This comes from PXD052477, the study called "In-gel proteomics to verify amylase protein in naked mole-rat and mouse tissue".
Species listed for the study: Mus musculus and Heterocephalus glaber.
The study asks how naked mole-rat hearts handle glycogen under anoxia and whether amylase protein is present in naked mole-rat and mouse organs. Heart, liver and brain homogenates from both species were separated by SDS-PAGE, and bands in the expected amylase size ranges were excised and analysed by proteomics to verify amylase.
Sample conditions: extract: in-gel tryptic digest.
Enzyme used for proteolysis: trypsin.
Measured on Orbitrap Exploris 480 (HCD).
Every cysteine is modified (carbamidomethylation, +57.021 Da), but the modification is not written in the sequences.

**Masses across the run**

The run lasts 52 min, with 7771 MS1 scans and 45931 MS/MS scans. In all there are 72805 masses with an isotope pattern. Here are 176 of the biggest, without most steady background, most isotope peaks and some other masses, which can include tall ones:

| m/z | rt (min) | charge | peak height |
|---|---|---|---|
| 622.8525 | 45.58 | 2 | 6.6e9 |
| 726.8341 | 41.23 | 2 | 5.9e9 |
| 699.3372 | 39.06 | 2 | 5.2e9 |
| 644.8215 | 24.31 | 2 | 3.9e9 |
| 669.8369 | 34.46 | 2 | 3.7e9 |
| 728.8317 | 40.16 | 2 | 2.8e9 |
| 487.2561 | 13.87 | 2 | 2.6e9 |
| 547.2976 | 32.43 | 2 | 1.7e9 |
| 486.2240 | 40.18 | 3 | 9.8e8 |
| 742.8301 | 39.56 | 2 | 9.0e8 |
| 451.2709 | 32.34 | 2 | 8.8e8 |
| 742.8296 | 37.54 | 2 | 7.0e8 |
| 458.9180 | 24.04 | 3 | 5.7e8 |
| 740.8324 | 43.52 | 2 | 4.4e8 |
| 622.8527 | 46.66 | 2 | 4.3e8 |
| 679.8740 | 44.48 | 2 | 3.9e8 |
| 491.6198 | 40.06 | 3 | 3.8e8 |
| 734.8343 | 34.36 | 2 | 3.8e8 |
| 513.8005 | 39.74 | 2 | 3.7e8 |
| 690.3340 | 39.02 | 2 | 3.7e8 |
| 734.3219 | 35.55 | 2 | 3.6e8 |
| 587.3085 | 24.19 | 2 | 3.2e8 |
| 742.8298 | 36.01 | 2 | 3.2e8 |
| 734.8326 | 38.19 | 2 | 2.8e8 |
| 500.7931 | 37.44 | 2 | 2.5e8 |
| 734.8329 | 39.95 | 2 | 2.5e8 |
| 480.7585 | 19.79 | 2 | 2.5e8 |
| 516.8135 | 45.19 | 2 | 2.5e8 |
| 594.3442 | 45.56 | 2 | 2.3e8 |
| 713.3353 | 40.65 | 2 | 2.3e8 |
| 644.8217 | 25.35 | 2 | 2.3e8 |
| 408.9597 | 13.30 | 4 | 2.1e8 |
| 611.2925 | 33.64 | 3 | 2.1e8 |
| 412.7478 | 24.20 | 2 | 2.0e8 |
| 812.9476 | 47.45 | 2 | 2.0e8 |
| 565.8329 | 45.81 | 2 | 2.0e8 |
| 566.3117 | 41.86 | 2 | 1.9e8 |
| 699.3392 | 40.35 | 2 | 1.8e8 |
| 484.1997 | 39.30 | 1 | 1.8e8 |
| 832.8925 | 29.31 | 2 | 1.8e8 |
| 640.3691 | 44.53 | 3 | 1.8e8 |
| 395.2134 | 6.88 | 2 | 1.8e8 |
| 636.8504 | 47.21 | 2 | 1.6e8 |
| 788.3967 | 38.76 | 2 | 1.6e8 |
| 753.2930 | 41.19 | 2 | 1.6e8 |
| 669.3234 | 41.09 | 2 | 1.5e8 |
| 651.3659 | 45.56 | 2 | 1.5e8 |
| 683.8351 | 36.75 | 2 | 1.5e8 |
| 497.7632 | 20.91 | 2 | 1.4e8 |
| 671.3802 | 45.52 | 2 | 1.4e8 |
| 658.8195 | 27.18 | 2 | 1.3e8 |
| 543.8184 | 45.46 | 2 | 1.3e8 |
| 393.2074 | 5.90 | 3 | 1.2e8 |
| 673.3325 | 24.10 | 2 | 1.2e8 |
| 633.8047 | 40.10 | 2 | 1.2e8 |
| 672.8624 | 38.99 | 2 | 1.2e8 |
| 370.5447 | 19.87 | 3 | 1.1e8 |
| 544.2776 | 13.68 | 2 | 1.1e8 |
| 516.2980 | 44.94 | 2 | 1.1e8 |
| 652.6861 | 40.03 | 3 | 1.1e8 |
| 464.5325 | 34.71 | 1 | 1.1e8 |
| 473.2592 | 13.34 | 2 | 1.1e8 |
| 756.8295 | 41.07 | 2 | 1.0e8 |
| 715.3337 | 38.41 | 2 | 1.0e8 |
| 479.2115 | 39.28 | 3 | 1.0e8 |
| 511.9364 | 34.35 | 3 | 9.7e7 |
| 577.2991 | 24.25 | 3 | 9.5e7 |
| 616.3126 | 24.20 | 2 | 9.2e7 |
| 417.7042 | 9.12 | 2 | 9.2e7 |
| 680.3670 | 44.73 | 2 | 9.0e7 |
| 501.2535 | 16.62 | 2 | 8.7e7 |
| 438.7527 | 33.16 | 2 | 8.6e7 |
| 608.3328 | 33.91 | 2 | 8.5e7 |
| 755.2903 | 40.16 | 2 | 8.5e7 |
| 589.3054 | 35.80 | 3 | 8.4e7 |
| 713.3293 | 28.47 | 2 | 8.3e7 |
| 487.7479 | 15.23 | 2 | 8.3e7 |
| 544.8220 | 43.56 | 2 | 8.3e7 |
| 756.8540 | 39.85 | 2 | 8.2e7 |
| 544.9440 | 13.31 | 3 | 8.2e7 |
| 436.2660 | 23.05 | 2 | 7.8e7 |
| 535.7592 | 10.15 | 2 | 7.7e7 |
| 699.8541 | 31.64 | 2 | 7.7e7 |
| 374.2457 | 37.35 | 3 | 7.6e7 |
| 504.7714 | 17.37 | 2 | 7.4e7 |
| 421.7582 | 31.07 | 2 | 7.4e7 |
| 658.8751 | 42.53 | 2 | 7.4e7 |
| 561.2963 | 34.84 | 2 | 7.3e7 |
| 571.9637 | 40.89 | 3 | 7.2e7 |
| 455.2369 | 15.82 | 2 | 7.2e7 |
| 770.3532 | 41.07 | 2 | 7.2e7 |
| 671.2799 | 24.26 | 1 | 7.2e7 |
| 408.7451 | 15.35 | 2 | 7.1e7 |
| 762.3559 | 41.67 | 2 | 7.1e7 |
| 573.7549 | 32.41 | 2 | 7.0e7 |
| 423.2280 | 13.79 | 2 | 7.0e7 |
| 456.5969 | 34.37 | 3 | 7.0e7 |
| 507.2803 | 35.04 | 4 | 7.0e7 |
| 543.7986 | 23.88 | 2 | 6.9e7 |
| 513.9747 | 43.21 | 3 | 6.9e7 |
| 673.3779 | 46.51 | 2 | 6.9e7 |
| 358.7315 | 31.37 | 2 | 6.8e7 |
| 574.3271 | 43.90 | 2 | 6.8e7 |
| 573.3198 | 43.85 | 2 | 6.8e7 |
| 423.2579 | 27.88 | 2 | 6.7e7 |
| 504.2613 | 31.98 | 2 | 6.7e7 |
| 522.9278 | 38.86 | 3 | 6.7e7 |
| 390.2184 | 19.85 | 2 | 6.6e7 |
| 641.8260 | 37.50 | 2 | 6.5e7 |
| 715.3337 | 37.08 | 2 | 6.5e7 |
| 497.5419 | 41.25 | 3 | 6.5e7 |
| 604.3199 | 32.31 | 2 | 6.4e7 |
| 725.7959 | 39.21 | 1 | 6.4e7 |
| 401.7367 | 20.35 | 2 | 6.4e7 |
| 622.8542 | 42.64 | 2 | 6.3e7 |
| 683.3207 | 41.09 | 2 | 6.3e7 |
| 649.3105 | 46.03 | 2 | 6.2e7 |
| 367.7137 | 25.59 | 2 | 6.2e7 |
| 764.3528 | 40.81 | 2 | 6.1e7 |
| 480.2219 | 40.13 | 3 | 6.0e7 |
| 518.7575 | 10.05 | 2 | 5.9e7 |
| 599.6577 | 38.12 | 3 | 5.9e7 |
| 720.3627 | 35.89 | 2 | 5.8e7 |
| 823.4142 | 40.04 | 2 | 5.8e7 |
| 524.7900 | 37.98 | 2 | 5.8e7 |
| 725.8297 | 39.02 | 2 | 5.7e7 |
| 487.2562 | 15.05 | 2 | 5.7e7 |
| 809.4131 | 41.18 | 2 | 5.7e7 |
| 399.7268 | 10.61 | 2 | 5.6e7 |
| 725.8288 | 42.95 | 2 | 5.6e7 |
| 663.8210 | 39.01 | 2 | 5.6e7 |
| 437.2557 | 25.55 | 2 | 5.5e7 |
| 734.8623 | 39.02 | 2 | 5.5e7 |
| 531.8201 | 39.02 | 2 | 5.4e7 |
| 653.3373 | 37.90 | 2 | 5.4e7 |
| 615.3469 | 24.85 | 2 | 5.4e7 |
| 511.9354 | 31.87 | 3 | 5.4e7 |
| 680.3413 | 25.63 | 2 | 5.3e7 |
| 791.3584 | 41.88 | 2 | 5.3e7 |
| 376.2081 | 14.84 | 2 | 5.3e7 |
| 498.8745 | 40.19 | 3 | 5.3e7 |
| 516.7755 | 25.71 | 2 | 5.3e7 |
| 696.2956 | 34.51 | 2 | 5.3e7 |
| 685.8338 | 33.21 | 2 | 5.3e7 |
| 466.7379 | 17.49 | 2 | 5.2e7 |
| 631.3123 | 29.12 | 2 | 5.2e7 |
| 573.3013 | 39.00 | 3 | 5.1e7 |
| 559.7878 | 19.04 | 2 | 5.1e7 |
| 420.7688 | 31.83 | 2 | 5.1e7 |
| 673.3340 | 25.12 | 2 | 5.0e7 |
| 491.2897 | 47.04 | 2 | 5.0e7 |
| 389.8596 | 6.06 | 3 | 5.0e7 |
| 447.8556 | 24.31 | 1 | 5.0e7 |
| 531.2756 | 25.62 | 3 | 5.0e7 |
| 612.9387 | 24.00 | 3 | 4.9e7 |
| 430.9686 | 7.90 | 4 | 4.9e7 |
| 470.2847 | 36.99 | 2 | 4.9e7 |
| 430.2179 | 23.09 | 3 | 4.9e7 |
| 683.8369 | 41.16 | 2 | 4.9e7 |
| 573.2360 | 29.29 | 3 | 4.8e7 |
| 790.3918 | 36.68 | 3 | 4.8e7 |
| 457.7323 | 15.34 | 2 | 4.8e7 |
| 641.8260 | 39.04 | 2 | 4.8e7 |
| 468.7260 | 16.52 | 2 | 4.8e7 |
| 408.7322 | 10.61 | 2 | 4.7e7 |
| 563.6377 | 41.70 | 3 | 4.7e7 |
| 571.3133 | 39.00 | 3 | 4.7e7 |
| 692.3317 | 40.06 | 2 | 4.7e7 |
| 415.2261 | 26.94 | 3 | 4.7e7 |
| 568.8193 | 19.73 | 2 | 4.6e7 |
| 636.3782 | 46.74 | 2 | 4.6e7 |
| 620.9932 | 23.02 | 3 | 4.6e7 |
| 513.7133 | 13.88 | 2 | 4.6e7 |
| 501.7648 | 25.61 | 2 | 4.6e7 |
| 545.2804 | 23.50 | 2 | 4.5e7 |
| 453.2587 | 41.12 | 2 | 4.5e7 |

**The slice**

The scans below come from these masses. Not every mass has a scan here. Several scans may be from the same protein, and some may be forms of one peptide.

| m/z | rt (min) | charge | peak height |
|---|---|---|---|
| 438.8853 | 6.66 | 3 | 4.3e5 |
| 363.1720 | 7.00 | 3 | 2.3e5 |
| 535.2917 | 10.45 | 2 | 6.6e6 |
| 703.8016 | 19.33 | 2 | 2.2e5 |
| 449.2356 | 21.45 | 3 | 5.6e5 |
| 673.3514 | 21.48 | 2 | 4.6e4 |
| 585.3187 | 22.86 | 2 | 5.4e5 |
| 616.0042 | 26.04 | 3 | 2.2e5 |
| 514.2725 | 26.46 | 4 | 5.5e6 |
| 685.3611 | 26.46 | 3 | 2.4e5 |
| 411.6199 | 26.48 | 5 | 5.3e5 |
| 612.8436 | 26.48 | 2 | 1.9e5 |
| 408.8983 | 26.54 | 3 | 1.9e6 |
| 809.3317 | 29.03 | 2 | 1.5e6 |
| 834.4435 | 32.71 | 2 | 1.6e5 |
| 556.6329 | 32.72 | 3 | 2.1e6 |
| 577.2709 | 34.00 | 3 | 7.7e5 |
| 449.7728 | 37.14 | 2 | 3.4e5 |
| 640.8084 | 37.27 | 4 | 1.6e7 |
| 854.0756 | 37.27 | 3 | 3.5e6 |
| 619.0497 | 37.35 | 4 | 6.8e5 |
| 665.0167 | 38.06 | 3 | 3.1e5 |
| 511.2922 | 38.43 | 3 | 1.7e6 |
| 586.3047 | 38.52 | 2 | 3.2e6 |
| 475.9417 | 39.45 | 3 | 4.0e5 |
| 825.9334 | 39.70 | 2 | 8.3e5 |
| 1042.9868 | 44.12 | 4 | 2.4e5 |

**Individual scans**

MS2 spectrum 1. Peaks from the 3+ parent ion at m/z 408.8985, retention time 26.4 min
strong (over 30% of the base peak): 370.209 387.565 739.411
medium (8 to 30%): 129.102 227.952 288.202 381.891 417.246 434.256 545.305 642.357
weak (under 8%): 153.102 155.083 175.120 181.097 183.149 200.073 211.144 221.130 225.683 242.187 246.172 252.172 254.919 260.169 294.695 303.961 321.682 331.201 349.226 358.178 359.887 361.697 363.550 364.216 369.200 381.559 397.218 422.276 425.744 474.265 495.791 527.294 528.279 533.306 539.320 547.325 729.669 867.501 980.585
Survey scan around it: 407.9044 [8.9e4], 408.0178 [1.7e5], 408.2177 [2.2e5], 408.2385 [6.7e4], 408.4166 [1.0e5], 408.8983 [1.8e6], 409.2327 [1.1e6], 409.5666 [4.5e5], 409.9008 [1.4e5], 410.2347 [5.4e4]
Interpreted peaks: {"175.120": "y1", "181.097": "b2-CH4SO", "183.149": "internal PL-CO", "211.144": "internal PL", "242.187": "internal LK", "288.202": "y2", "321.682": "y5 2+", "358.178": "b3", "359.887": "y9 3+", "361.697": "y6-NH3 2+", "370.209": "y6 2+", "387.565": "parent-CH4SO 3+", "417.246": "y3", "422.276": "b4-CH4SO", "425.744": "y7-NH3 2+", "434.256": "y7 2+", "527.294": "y4-H2O", "528.279": "y4-NH3", "539.320": "y9 2+", "545.305": "y4", "642.357": "y5", "739.411": "y6", "867.501": "y7", "980.585": "y8"}
Ranking: {"M(ox)PLKPPQELR": "very strong, 99%"}

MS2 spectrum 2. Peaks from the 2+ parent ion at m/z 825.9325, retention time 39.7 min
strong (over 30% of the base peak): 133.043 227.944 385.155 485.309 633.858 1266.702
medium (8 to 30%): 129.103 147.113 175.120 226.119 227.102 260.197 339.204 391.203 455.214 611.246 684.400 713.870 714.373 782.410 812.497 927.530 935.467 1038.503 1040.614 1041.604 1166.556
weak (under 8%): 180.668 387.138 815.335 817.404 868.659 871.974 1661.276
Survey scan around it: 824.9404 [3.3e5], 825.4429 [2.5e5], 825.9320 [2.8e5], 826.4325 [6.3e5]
Interpreted peaks: {"129.103": "y1-H2O", "133.043": "imm C(cam)", "147.113": "y1", "226.119": "internal QP", "227.102": "internal PE", "260.197": "y2", "339.204": "internal PGAL", "385.155": "b3", "455.214": "internal PELD", "485.309": "y5", "611.246": "b5", "633.858": "y12 2+", "684.400": "y7", "713.870": "y13 2+", "714.373": "y13 2+ isotope", "812.497": "y8", "817.404": "parent-NH3 2+", "927.530": "y9", "1038.503": "b9", "1040.614": "y10", "1166.556": "b10", "1266.702": "y12"}
Ranking: {"(pyro)-QICPELDKAQPGALK": "very strong, 99%"}

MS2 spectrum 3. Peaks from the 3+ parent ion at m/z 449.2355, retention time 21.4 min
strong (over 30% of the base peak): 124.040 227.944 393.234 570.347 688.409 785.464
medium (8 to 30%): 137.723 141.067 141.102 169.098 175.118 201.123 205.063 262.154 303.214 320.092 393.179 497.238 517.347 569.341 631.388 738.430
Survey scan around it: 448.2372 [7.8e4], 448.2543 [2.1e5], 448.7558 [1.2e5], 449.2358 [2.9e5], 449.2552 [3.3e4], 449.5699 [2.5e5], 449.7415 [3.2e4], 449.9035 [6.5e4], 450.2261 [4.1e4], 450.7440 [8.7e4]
Interpreted peaks: {"141.067": "b2-CH4SO", "175.118": "y1", "205.063": "b2", "303.214": "y2", "320.092": "b3", "393.234": "y7 2+", "497.238": "b5-CH4SO", "517.347": "y4", "631.388": "y5", "688.409": "y6", "785.464": "y7"}
Ranking: {"GM(ox)DLQPGNTLKR": "very strong, 99%"}

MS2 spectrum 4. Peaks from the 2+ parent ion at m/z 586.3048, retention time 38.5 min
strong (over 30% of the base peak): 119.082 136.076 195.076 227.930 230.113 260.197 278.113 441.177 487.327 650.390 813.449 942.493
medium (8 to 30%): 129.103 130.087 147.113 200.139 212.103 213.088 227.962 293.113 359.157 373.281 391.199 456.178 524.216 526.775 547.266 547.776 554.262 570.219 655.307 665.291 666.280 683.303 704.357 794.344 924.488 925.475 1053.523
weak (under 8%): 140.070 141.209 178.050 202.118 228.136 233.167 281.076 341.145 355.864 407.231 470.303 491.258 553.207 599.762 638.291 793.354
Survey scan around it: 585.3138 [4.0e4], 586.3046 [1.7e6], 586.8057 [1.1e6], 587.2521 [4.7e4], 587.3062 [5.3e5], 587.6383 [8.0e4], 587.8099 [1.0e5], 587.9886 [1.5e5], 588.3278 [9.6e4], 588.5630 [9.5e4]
Interpreted peaks: {"129.103": "y1-H2O", "130.087": "y1-NH3", "136.076": "imm Y", "147.113": "y1", "200.139": "internal NI-CO", "202.118": "a2", "212.103": "b2-H2O", "213.088": "b2-NH3", "228.136": "internal NI", "230.113": "b2", "260.197": "y2", "278.113": "internal YN", "293.113": "internal EY", "341.145": "b3-H2O", "359.157": "b3", "373.281": "y3", "391.199": "internal YNI", "407.231": "y6 2+", "441.177": "internal YYN", "456.178": "internal EYY", "470.303": "y4-NH3", "487.327": "y4", "526.775": "y8-H2O 2+", "554.262": "internal YYNI", "570.219": "internal EYYN", "650.390": "y5", "813.449": "y6", "924.488": "y7-H2O", "925.475": "y7-NH3", "942.493": "y7", "1053.523": "y8-NH3"}
Ranking: {"TQEYYNILK": "very strong, 99%"}

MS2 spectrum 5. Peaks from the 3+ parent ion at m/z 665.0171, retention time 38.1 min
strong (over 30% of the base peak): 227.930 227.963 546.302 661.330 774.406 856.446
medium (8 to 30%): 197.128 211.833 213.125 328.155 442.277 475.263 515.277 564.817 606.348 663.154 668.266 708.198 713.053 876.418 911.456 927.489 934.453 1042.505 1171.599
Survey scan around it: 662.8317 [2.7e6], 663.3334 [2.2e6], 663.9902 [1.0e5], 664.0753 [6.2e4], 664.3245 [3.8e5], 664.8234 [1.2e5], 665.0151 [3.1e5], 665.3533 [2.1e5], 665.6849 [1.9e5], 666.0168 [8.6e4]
Interpreted peaks: {"197.128": "b2", "475.263": "y4", "546.302": "y5", "661.330": "y6", "774.406": "y7", "934.453": "y8"}
Ranking: {"VPLINHTVGQCLDATAQR": "strong, 90%"}

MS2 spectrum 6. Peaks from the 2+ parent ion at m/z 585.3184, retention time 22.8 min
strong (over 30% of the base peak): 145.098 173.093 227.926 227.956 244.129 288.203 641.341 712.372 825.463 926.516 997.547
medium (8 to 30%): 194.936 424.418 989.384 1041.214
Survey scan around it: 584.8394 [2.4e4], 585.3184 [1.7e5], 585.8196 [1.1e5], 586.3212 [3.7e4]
Interpreted peaks: {"145.098": "a2", "173.093": "b2", "244.129": "b3", "288.203": "y2", "641.341": "y5", "712.372": "y6", "825.463": "y7", "926.516": "y8", "997.547": "y9"}
Ranking: {"TAATIATHDLR": "very strong, 99%"}

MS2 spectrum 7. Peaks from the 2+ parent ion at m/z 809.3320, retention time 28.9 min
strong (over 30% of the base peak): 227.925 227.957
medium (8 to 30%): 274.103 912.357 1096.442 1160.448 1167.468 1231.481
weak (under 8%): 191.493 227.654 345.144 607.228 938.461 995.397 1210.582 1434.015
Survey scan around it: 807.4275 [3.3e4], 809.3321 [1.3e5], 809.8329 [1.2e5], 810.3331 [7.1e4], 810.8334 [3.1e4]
Interpreted peaks: {"274.103": "b3", "607.228": "y10-H2O 2+", "912.357": "y7", "1096.442": "y9-CH4SO", "1160.448": "y9", "1167.468": "y10-CH4SO", "1231.481": "y10"}
Ranking: {"TGDIATM(ox)DEEGFCR": "strong, 90%"}

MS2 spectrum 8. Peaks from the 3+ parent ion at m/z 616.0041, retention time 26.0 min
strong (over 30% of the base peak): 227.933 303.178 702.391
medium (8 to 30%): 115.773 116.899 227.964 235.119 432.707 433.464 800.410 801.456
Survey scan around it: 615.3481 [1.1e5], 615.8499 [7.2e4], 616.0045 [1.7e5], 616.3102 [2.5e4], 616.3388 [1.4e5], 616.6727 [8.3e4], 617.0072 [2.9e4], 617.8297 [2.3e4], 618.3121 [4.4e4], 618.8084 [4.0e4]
Interpreted peaks: {"235.119": "b2", "303.178": "y2", "702.391": "y6", "800.410": "b7-H2O", "801.456": "y7"}
Ranking: {"HPQVQEVQVVGVKDQR": "strong, 90%"}

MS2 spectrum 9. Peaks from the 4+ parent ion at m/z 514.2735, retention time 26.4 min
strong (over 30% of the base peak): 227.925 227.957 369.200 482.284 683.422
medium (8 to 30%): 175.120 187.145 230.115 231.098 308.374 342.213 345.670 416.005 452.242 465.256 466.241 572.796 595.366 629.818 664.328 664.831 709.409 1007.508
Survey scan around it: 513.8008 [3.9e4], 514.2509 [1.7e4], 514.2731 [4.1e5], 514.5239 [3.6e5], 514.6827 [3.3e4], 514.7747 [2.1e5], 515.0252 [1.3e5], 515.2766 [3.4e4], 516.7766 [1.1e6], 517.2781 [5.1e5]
Interpreted peaks: {"175.120": "y1", "230.115": "b3", "369.200": "y3", "465.256": "y4-NH3", "466.241": "b9 2+", "482.284": "y4", "572.796": "b11 2+", "595.366": "y5", "629.818": "b12 2+", "664.328": "b13-H2O 2+", "664.831": "b13-NH3 2+", "709.409": "y6", "1007.508": "y9-NH3"}
Ranking: {"GATLSHHNIVNNSNLIGHR": "very strong, 99%"}

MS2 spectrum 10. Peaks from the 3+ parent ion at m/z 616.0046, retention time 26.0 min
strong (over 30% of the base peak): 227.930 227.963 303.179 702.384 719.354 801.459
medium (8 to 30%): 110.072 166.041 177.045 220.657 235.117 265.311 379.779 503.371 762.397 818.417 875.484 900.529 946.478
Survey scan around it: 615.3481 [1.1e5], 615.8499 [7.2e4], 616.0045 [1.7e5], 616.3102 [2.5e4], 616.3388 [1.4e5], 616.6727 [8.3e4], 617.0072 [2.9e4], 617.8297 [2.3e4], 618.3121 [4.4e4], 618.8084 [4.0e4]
Same precursor as scan 8 and at about the same time. Shared peaks include that scan's b2, y2, y6 and y7.
Interpreted peaks: {"110.072": "imm H", "235.117": "b2", "303.179": "y2", "702.384": "y6", "719.354": "b6", "801.459": "y7", "818.417": "b7", "900.529": "y8", "946.478": "b8"}
Ranking: {"HPQVQEVQVVGVKDQR": "strong, 90%"}

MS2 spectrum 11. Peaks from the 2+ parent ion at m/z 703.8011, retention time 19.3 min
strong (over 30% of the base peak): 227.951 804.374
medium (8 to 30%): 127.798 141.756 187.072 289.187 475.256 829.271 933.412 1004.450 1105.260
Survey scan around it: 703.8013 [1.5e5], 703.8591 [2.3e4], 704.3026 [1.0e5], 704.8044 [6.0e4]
Interpreted peaks: {"187.072": "internal GE", "289.187": "y3", "475.256": "y5", "804.374": "y8", "933.412": "y9", "1004.450": "y10"}
Ranking: {"ESGEAEDDVADAAK": "strong, 90%"}

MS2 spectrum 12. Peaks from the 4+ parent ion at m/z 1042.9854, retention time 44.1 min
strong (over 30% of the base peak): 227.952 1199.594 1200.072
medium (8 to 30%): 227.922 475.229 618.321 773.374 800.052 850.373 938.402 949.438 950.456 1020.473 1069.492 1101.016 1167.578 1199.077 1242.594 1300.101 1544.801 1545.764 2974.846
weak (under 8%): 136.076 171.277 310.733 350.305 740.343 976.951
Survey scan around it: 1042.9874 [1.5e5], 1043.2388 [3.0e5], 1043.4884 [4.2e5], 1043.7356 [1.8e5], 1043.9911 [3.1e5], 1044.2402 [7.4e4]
Interpreted peaks: {"136.076": "imm Y", "475.229": "b8 2+", "618.321": "y6", "850.373": "b7", "949.438": "b8", "976.951": "y17 2+", "1020.473": "b9", "1101.016": "y19 2+", "1199.077": "y21 2+", "1242.594": "y22 2+"}
Ranking: {"MNM(diox)KELAVAYGTTENSPVTFM(ox)NFPEDSLEQKAESVGR": "very weak, 25%", "M(diox)NMKELAVAYGTTENSPVTFM(ox)NFPEDSLEQKAESVGR": "very weak, 10%", "another sequence or form": "moderate, 65%"}
The site of the modification is ambiguous.

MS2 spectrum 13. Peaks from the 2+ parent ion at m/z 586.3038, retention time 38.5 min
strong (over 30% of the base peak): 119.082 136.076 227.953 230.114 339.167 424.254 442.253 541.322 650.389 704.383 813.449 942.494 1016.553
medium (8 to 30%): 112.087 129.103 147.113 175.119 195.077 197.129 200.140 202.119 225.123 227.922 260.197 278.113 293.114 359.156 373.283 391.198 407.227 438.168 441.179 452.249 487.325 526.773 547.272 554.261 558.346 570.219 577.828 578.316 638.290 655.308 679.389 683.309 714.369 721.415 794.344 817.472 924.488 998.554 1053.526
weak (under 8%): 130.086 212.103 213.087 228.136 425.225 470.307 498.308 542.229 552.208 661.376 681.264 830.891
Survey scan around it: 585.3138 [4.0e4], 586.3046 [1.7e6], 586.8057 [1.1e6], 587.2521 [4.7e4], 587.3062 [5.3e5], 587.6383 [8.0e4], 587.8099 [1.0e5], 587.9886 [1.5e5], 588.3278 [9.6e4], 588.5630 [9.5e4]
Same precursor as scan 4 and at about the same time. Shared peaks include that scan's y1, y2, y3, y4, y5, y6, y6 2+ and y7.
Interpreted peaks: {"129.103": "y1-H2O", "130.086": "y1-NH3", "136.076": "imm Y", "147.113": "y1", "202.119": "a2", "212.103": "b2-H2O", "213.087": "b2-NH3", "230.114": "b2", "260.197": "y2", "359.156": "b3", "373.283": "y3", "391.198": "internal YNI", "407.227": "y6 2+", "441.179": "internal YYN", "487.325": "y4", "526.773": "y8-H2O 2+", "554.261": "internal YYNI", "570.219": "internal EYYN", "650.389": "y5", "813.449": "y6", "924.488": "y7-H2O", "942.494": "y7", "1053.526": "y8-NH3"}
Ranking: {"TQEYYNILK": "very strong, 99%"}

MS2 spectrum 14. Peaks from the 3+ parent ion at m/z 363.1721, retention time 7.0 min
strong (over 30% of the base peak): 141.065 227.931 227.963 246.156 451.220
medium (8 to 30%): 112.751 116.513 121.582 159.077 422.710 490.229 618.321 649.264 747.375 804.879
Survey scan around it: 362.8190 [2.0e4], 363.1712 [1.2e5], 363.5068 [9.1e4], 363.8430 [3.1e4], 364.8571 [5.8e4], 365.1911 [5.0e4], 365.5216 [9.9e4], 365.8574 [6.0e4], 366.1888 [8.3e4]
Interpreted peaks: {"159.077": "a2", "246.156": "y2", "422.710": "y7 2+", "451.220": "y8 2+", "490.229": "y4", "618.321": "y5", "747.375": "y6"}
Ranking: {"ADGPEKEDAR": "very strong, 99%"}

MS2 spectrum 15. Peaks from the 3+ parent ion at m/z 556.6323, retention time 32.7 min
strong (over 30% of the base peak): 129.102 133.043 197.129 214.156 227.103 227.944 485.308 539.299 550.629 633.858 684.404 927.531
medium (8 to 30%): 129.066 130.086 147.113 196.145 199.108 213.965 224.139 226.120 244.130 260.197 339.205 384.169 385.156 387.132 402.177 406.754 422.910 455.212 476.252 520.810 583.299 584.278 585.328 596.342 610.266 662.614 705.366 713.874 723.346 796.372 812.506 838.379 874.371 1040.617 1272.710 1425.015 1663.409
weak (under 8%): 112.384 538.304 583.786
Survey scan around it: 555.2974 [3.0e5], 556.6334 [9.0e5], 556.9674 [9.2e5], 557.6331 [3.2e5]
Against scan 2, the neutral mass is about 17.02 Da heavier. The peaks in common include that scan's y2, y5, y7, y8, y9, y10, y12 2+ and y13 2+. Shifted by that mass: scan 2's b3 to 402.177.
Interpreted peaks: {"129.066": "internal GA", "129.102": "y1-H2O", "130.086": "y1-NH3", "133.043": "imm C(cam)", "147.113": "y1", "199.108": "internal PE-CO", "214.156": "a2", "224.139": "b2-H2O", "226.120": "internal QP", "227.103": "internal PE", "244.130": "internal DK", "260.197": "y2", "339.205": "internal PGAL", "384.169": "b3-H2O", "385.156": "b3-NH3", "387.132": "internal CPE", "402.177": "b3", "406.754": "y8 2+", "422.910": "y12 3+", "455.212": "internal PELD", "476.252": "y13 3+", "485.308": "y5", "520.810": "y10 2+", "550.629": "parent-H2O 3+", "583.786": "b10-NH3 2+", "585.328": "y11 2+", "596.342": "y6-NH3", "610.266": "b5-H2O", "633.858": "y12 2+", "684.404": "y7", "705.366": "y13-NH3 2+", "713.874": "y13 2+", "723.346": "b6-H2O", "812.506": "y8", "838.379": "b7-H2O", "927.531": "y9", "1040.617": "y10"}
Ranking: {"QICPELDKAQPGALK": "very strong, 99%"}

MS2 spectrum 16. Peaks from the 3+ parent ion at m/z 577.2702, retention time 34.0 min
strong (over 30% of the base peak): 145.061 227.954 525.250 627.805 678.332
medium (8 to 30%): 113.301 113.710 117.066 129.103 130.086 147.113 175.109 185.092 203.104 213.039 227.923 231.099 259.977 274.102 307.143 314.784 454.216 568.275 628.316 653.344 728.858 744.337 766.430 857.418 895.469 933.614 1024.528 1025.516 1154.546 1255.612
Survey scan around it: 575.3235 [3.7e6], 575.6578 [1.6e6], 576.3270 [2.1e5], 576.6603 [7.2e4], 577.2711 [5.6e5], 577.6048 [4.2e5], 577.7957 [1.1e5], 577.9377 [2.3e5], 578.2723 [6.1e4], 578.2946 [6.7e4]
Interpreted peaks: {"117.066": "a2", "129.103": "y1-H2O", "130.086": "y1-NH3", "145.061": "b2", "147.113": "y1", "175.109": "internal TT-CO", "185.092": "internal TT-H2O", "203.104": "internal TT", "231.099": "internal ET", "274.102": "b3", "307.143": "y2", "454.216": "y3", "525.250": "y4", "568.275": "y9-H2O 2+", "627.805": "y10 2+", "653.344": "y5", "678.332": "y11 2+", "728.858": "y12 2+", "766.430": "y6", "895.469": "y7", "1024.528": "y8"}
Ranking: {"SGETTTEEEIKAFCK": "very strong, 99%"}

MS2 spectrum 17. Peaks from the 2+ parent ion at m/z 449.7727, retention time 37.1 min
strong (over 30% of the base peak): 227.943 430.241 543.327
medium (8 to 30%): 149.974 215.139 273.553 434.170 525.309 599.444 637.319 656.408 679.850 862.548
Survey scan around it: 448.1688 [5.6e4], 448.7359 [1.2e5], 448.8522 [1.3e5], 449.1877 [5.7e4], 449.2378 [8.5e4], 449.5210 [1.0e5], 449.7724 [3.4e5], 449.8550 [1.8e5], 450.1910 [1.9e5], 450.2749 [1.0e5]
Interpreted peaks: {"215.139": "a2", "430.241": "y4", "525.309": "y5-H2O", "543.327": "y5", "656.408": "y6"}
Ranking: {"ELLLTGPR": "strong, 90%"}

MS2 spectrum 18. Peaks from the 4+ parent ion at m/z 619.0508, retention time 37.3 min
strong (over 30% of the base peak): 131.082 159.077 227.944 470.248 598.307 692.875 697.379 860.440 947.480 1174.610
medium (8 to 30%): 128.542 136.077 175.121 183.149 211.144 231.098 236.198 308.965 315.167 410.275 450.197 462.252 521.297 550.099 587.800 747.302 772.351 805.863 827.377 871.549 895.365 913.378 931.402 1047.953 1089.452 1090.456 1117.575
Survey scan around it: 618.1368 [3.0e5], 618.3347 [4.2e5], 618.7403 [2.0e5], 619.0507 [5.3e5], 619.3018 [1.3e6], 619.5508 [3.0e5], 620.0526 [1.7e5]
Interpreted peaks: {"131.082": "a2", "136.077": "imm Y", "159.077": "b2", "175.121": "y1", "183.149": "internal PI-CO", "211.144": "internal PI", "231.098": "internal ET", "315.167": "internal GGLS", "462.252": "y13 3+", "470.248": "y4", "587.800": "y11 2+", "598.307": "y5", "692.875": "y13 2+", "697.379": "y6", "860.440": "y7", "947.480": "y8", "1089.452": "b10", "1090.456": "b10 isotope", "1117.575": "y10", "1174.610": "y11"}
Ranking: {"SAETEYHSPSPIGGLSYVQGHTR": "strong, 90%"}

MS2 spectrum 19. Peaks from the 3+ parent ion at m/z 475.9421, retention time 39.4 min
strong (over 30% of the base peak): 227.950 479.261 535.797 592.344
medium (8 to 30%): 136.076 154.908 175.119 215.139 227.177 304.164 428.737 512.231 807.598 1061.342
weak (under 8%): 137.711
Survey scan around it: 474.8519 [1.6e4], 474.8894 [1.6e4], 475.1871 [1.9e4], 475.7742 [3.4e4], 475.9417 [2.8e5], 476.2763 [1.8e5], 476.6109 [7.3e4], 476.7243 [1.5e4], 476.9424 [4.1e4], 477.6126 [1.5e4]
Interpreted peaks: {"175.119": "y1", "215.139": "a2", "227.177": "internal LL", "304.164": "y2", "428.737": "y7 2+", "479.261": "y8 2+", "535.797": "y9 2+", "592.344": "y10 2+"}
Ranking: {"ELLLTGPRLEER": "very strong, 99%"}

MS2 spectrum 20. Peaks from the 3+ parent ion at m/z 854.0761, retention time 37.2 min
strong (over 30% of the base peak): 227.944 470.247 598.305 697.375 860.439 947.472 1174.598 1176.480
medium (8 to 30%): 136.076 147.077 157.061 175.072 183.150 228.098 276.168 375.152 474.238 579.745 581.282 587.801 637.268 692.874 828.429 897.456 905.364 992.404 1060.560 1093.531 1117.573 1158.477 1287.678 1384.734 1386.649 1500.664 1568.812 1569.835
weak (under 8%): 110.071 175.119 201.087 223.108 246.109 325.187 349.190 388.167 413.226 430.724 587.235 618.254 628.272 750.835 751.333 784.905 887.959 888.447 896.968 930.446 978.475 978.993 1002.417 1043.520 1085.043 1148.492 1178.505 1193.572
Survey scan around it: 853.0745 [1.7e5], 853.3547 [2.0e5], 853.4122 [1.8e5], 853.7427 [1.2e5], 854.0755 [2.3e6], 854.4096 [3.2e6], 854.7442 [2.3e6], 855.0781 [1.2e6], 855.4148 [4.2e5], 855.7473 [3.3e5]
Relative to scan 18, the neutral mass is about 87.03 Da heavier. Recurring here: scan 18's y5, y6, y7, y8, y10, y11, y11 2+ and y13 2+. Moved by the same mass: that scan's b2 to 246.109 (b3 here), b10 to 1176.480 (b11 here).
Interpreted peaks: {"110.071": "imm H", "136.076": "imm Y", "147.077": "a2", "157.061": "b2-H2O", "175.072": "b2", "175.119": "y1", "201.087": "internal AE", "228.098": "b3-H2O", "246.109": "b3", "276.168": "y2", "325.187": "internal PIGG", "349.190": "y6 2+", "375.152": "b4", "413.226": "y3", "430.724": "y7 2+", "470.247": "y4", "474.238": "y8 2+", "579.745": "b11-H2O 2+", "581.282": "y5-NH3", "587.235": "b6-H2O", "587.801": "y11 2+", "598.305": "y5", "628.272": "b12-H2O 2+", "637.268": "b12 2+", "692.874": "y13 2+", "697.375": "y6", "750.835": "b15 2+", "751.333": "b15 2+ isotope", "784.905": "y15 2+", "828.429": "y16 2+", "860.439": "y7", "887.959": "y17-H2O 2+", "888.447": "y17-NH3 2+", "896.968": "y17 2+", "905.364": "b8", "930.446": "y8-NH3", "947.472": "y8", "992.404": "b9", "1043.520": "y9-NH3", "1060.560": "y9", "1093.531": "y20 2+", "1117.573": "y10", "1148.492": "a11", "1158.477": "b11-H2O", "1174.598": "y11", "1176.480": "b11", "1287.678": "y12", "1384.734": "y13", "1500.664": "b15", "1568.812": "y15"}
Ranking: {"SSAETEYHSPSPIGGLSYVQGHTR": "very strong, 99%"}

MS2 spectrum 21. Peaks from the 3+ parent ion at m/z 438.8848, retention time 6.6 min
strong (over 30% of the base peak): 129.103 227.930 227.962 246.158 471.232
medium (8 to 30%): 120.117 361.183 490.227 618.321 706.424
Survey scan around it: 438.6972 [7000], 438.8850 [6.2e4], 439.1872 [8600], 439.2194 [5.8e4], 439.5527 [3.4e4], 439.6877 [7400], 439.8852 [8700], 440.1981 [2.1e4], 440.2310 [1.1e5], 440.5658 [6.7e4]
Compared with scan 14, the neutral mass is about 227.14 Da heavier. The peaks in common include that scan's y2, y4 and y5.
Interpreted peaks: {"246.158": "y2", "361.183": "y3", "471.232": "b5", "490.227": "y4", "618.321": "y5"}
Ranking: {"ARADGPEKEDAR": "strong, 90%"}

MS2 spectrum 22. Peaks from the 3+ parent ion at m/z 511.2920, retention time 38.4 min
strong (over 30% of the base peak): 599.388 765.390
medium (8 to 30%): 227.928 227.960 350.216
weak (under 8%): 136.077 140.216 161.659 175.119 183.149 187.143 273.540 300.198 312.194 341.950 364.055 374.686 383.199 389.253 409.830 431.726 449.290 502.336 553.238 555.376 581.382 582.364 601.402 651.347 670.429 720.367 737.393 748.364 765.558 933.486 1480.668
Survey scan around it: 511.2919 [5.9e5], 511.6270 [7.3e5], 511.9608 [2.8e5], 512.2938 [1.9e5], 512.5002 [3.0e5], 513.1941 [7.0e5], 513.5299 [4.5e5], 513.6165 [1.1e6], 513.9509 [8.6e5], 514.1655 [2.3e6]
Interpreted peaks: {"175.119": "y1", "300.198": "y5 2+", "312.194": "internal PLT", "350.216": "b3", "374.686": "b7-NH3 2+", "383.199": "b7 2+", "389.253": "y3", "431.726": "b8 2+", "449.290": "b4", "502.336": "y4", "581.382": "y5-H2O", "582.364": "y5-NH3", "599.388": "y5", "651.347": "b6", "670.429": "y6", "737.393": "a7", "748.364": "b7-NH3", "765.390": "b7", "933.486": "b9"}
Ranking: {"VLHVSDNPAPLTIR": "very strong, 99%"}

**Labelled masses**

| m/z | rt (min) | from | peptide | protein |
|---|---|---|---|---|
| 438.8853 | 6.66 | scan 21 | ARADGPEKEDAR | Lrrc47 |
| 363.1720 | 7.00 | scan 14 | ADGPEKEDAR | Lrrc47 |
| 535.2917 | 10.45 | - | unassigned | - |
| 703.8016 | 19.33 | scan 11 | ESGEAEDDVADAAK | Lrrc47 |
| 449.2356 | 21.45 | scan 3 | GM(ox)DLQPGNTLKR | Lrrc47 |
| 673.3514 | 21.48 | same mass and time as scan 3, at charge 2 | GM(ox)DLQPGNTLKR | Lrrc47 |
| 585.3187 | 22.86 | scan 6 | TAATIATHDLR | Lrrc47 |
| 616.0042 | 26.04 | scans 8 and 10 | HPQVQEVQVVGVKDQR | Acsf2 |
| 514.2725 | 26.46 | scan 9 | GATLSHHNIVNNSNLIGHR | Acsf2 |
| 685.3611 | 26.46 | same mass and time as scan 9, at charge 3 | GATLSHHNIVNNSNLIGHR | Acsf2 |
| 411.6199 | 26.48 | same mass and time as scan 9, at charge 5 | GATLSHHNIVNNSNLIGHR | Acsf2 |
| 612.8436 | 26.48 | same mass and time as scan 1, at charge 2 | M(ox)PLKPPQELR | Acsf2 |
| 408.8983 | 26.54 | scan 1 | M(ox)PLKPPQELR | Acsf2 |
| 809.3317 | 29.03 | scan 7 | TGDIATM(ox)DEEGFCR | Acsf2 |
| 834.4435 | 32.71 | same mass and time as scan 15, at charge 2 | QICPELDKAQPGALK | Acsf2 |
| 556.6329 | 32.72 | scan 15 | QICPELDKAQPGALK | Acsf2 |
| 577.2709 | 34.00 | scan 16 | SGETTTEEEIKAFCK | Acsf2 |
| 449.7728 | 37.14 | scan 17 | ELLLTGPR | Lrrc47 |
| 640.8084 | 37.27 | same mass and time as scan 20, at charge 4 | SSAETEYHSPSPIGGLSYVQGHTR | Acsf2 |
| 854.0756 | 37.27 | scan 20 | SSAETEYHSPSPIGGLSYVQGHTR | Acsf2 |
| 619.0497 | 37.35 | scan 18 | SAETEYHSPSPIGGLSYVQGHTR | Acsf2 |
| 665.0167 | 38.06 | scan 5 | VPLINHTVGQCLDATAQR | Acsf2 |
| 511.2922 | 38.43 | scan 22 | VLHVSDNPAPLTIR | Lrrc47 |
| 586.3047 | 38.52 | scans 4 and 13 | TQEYYNILK | Acsf2 |
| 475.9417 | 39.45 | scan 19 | ELLLTGPRLEER | Lrrc47 |
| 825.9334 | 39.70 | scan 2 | (pyro)-QICPELDKAQPGALK | Acsf2 |
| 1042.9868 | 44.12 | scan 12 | MNM(diox)KELAVAYGTTENSPVTFM(ox)NFPEDSLEQKAESVGR (only a guess) | Acsf2, if the peptide is right |

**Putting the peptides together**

- Scans 1, 2, 4, 5, 7, 8, 9, 10, 13, 15, 16, 18 and 20: 10 peptides of Medium-chain acyl-CoA ligase ACSF2, mitochondrial (Acsf2, A0AAX6PVR7, Heterocephalus glaber). These scans cover residues 43-84, 183-206, 272-290, 293-302, 491-504, 532-547 and 560-574 of its 615 residues. Scan 12 may belong here too.
- Scans 3, 6, 11, 14, 17, 19, 21 and 22: 8 peptides of Leucine-rich repeat-containing protein 47 (Lrrc47, A0AAX6Q0G2, Heterocephalus glaber). These scans cover residues 23-34, 269-280, 291-304, 309-322, 341-352 and 369-379 of its 581 residues.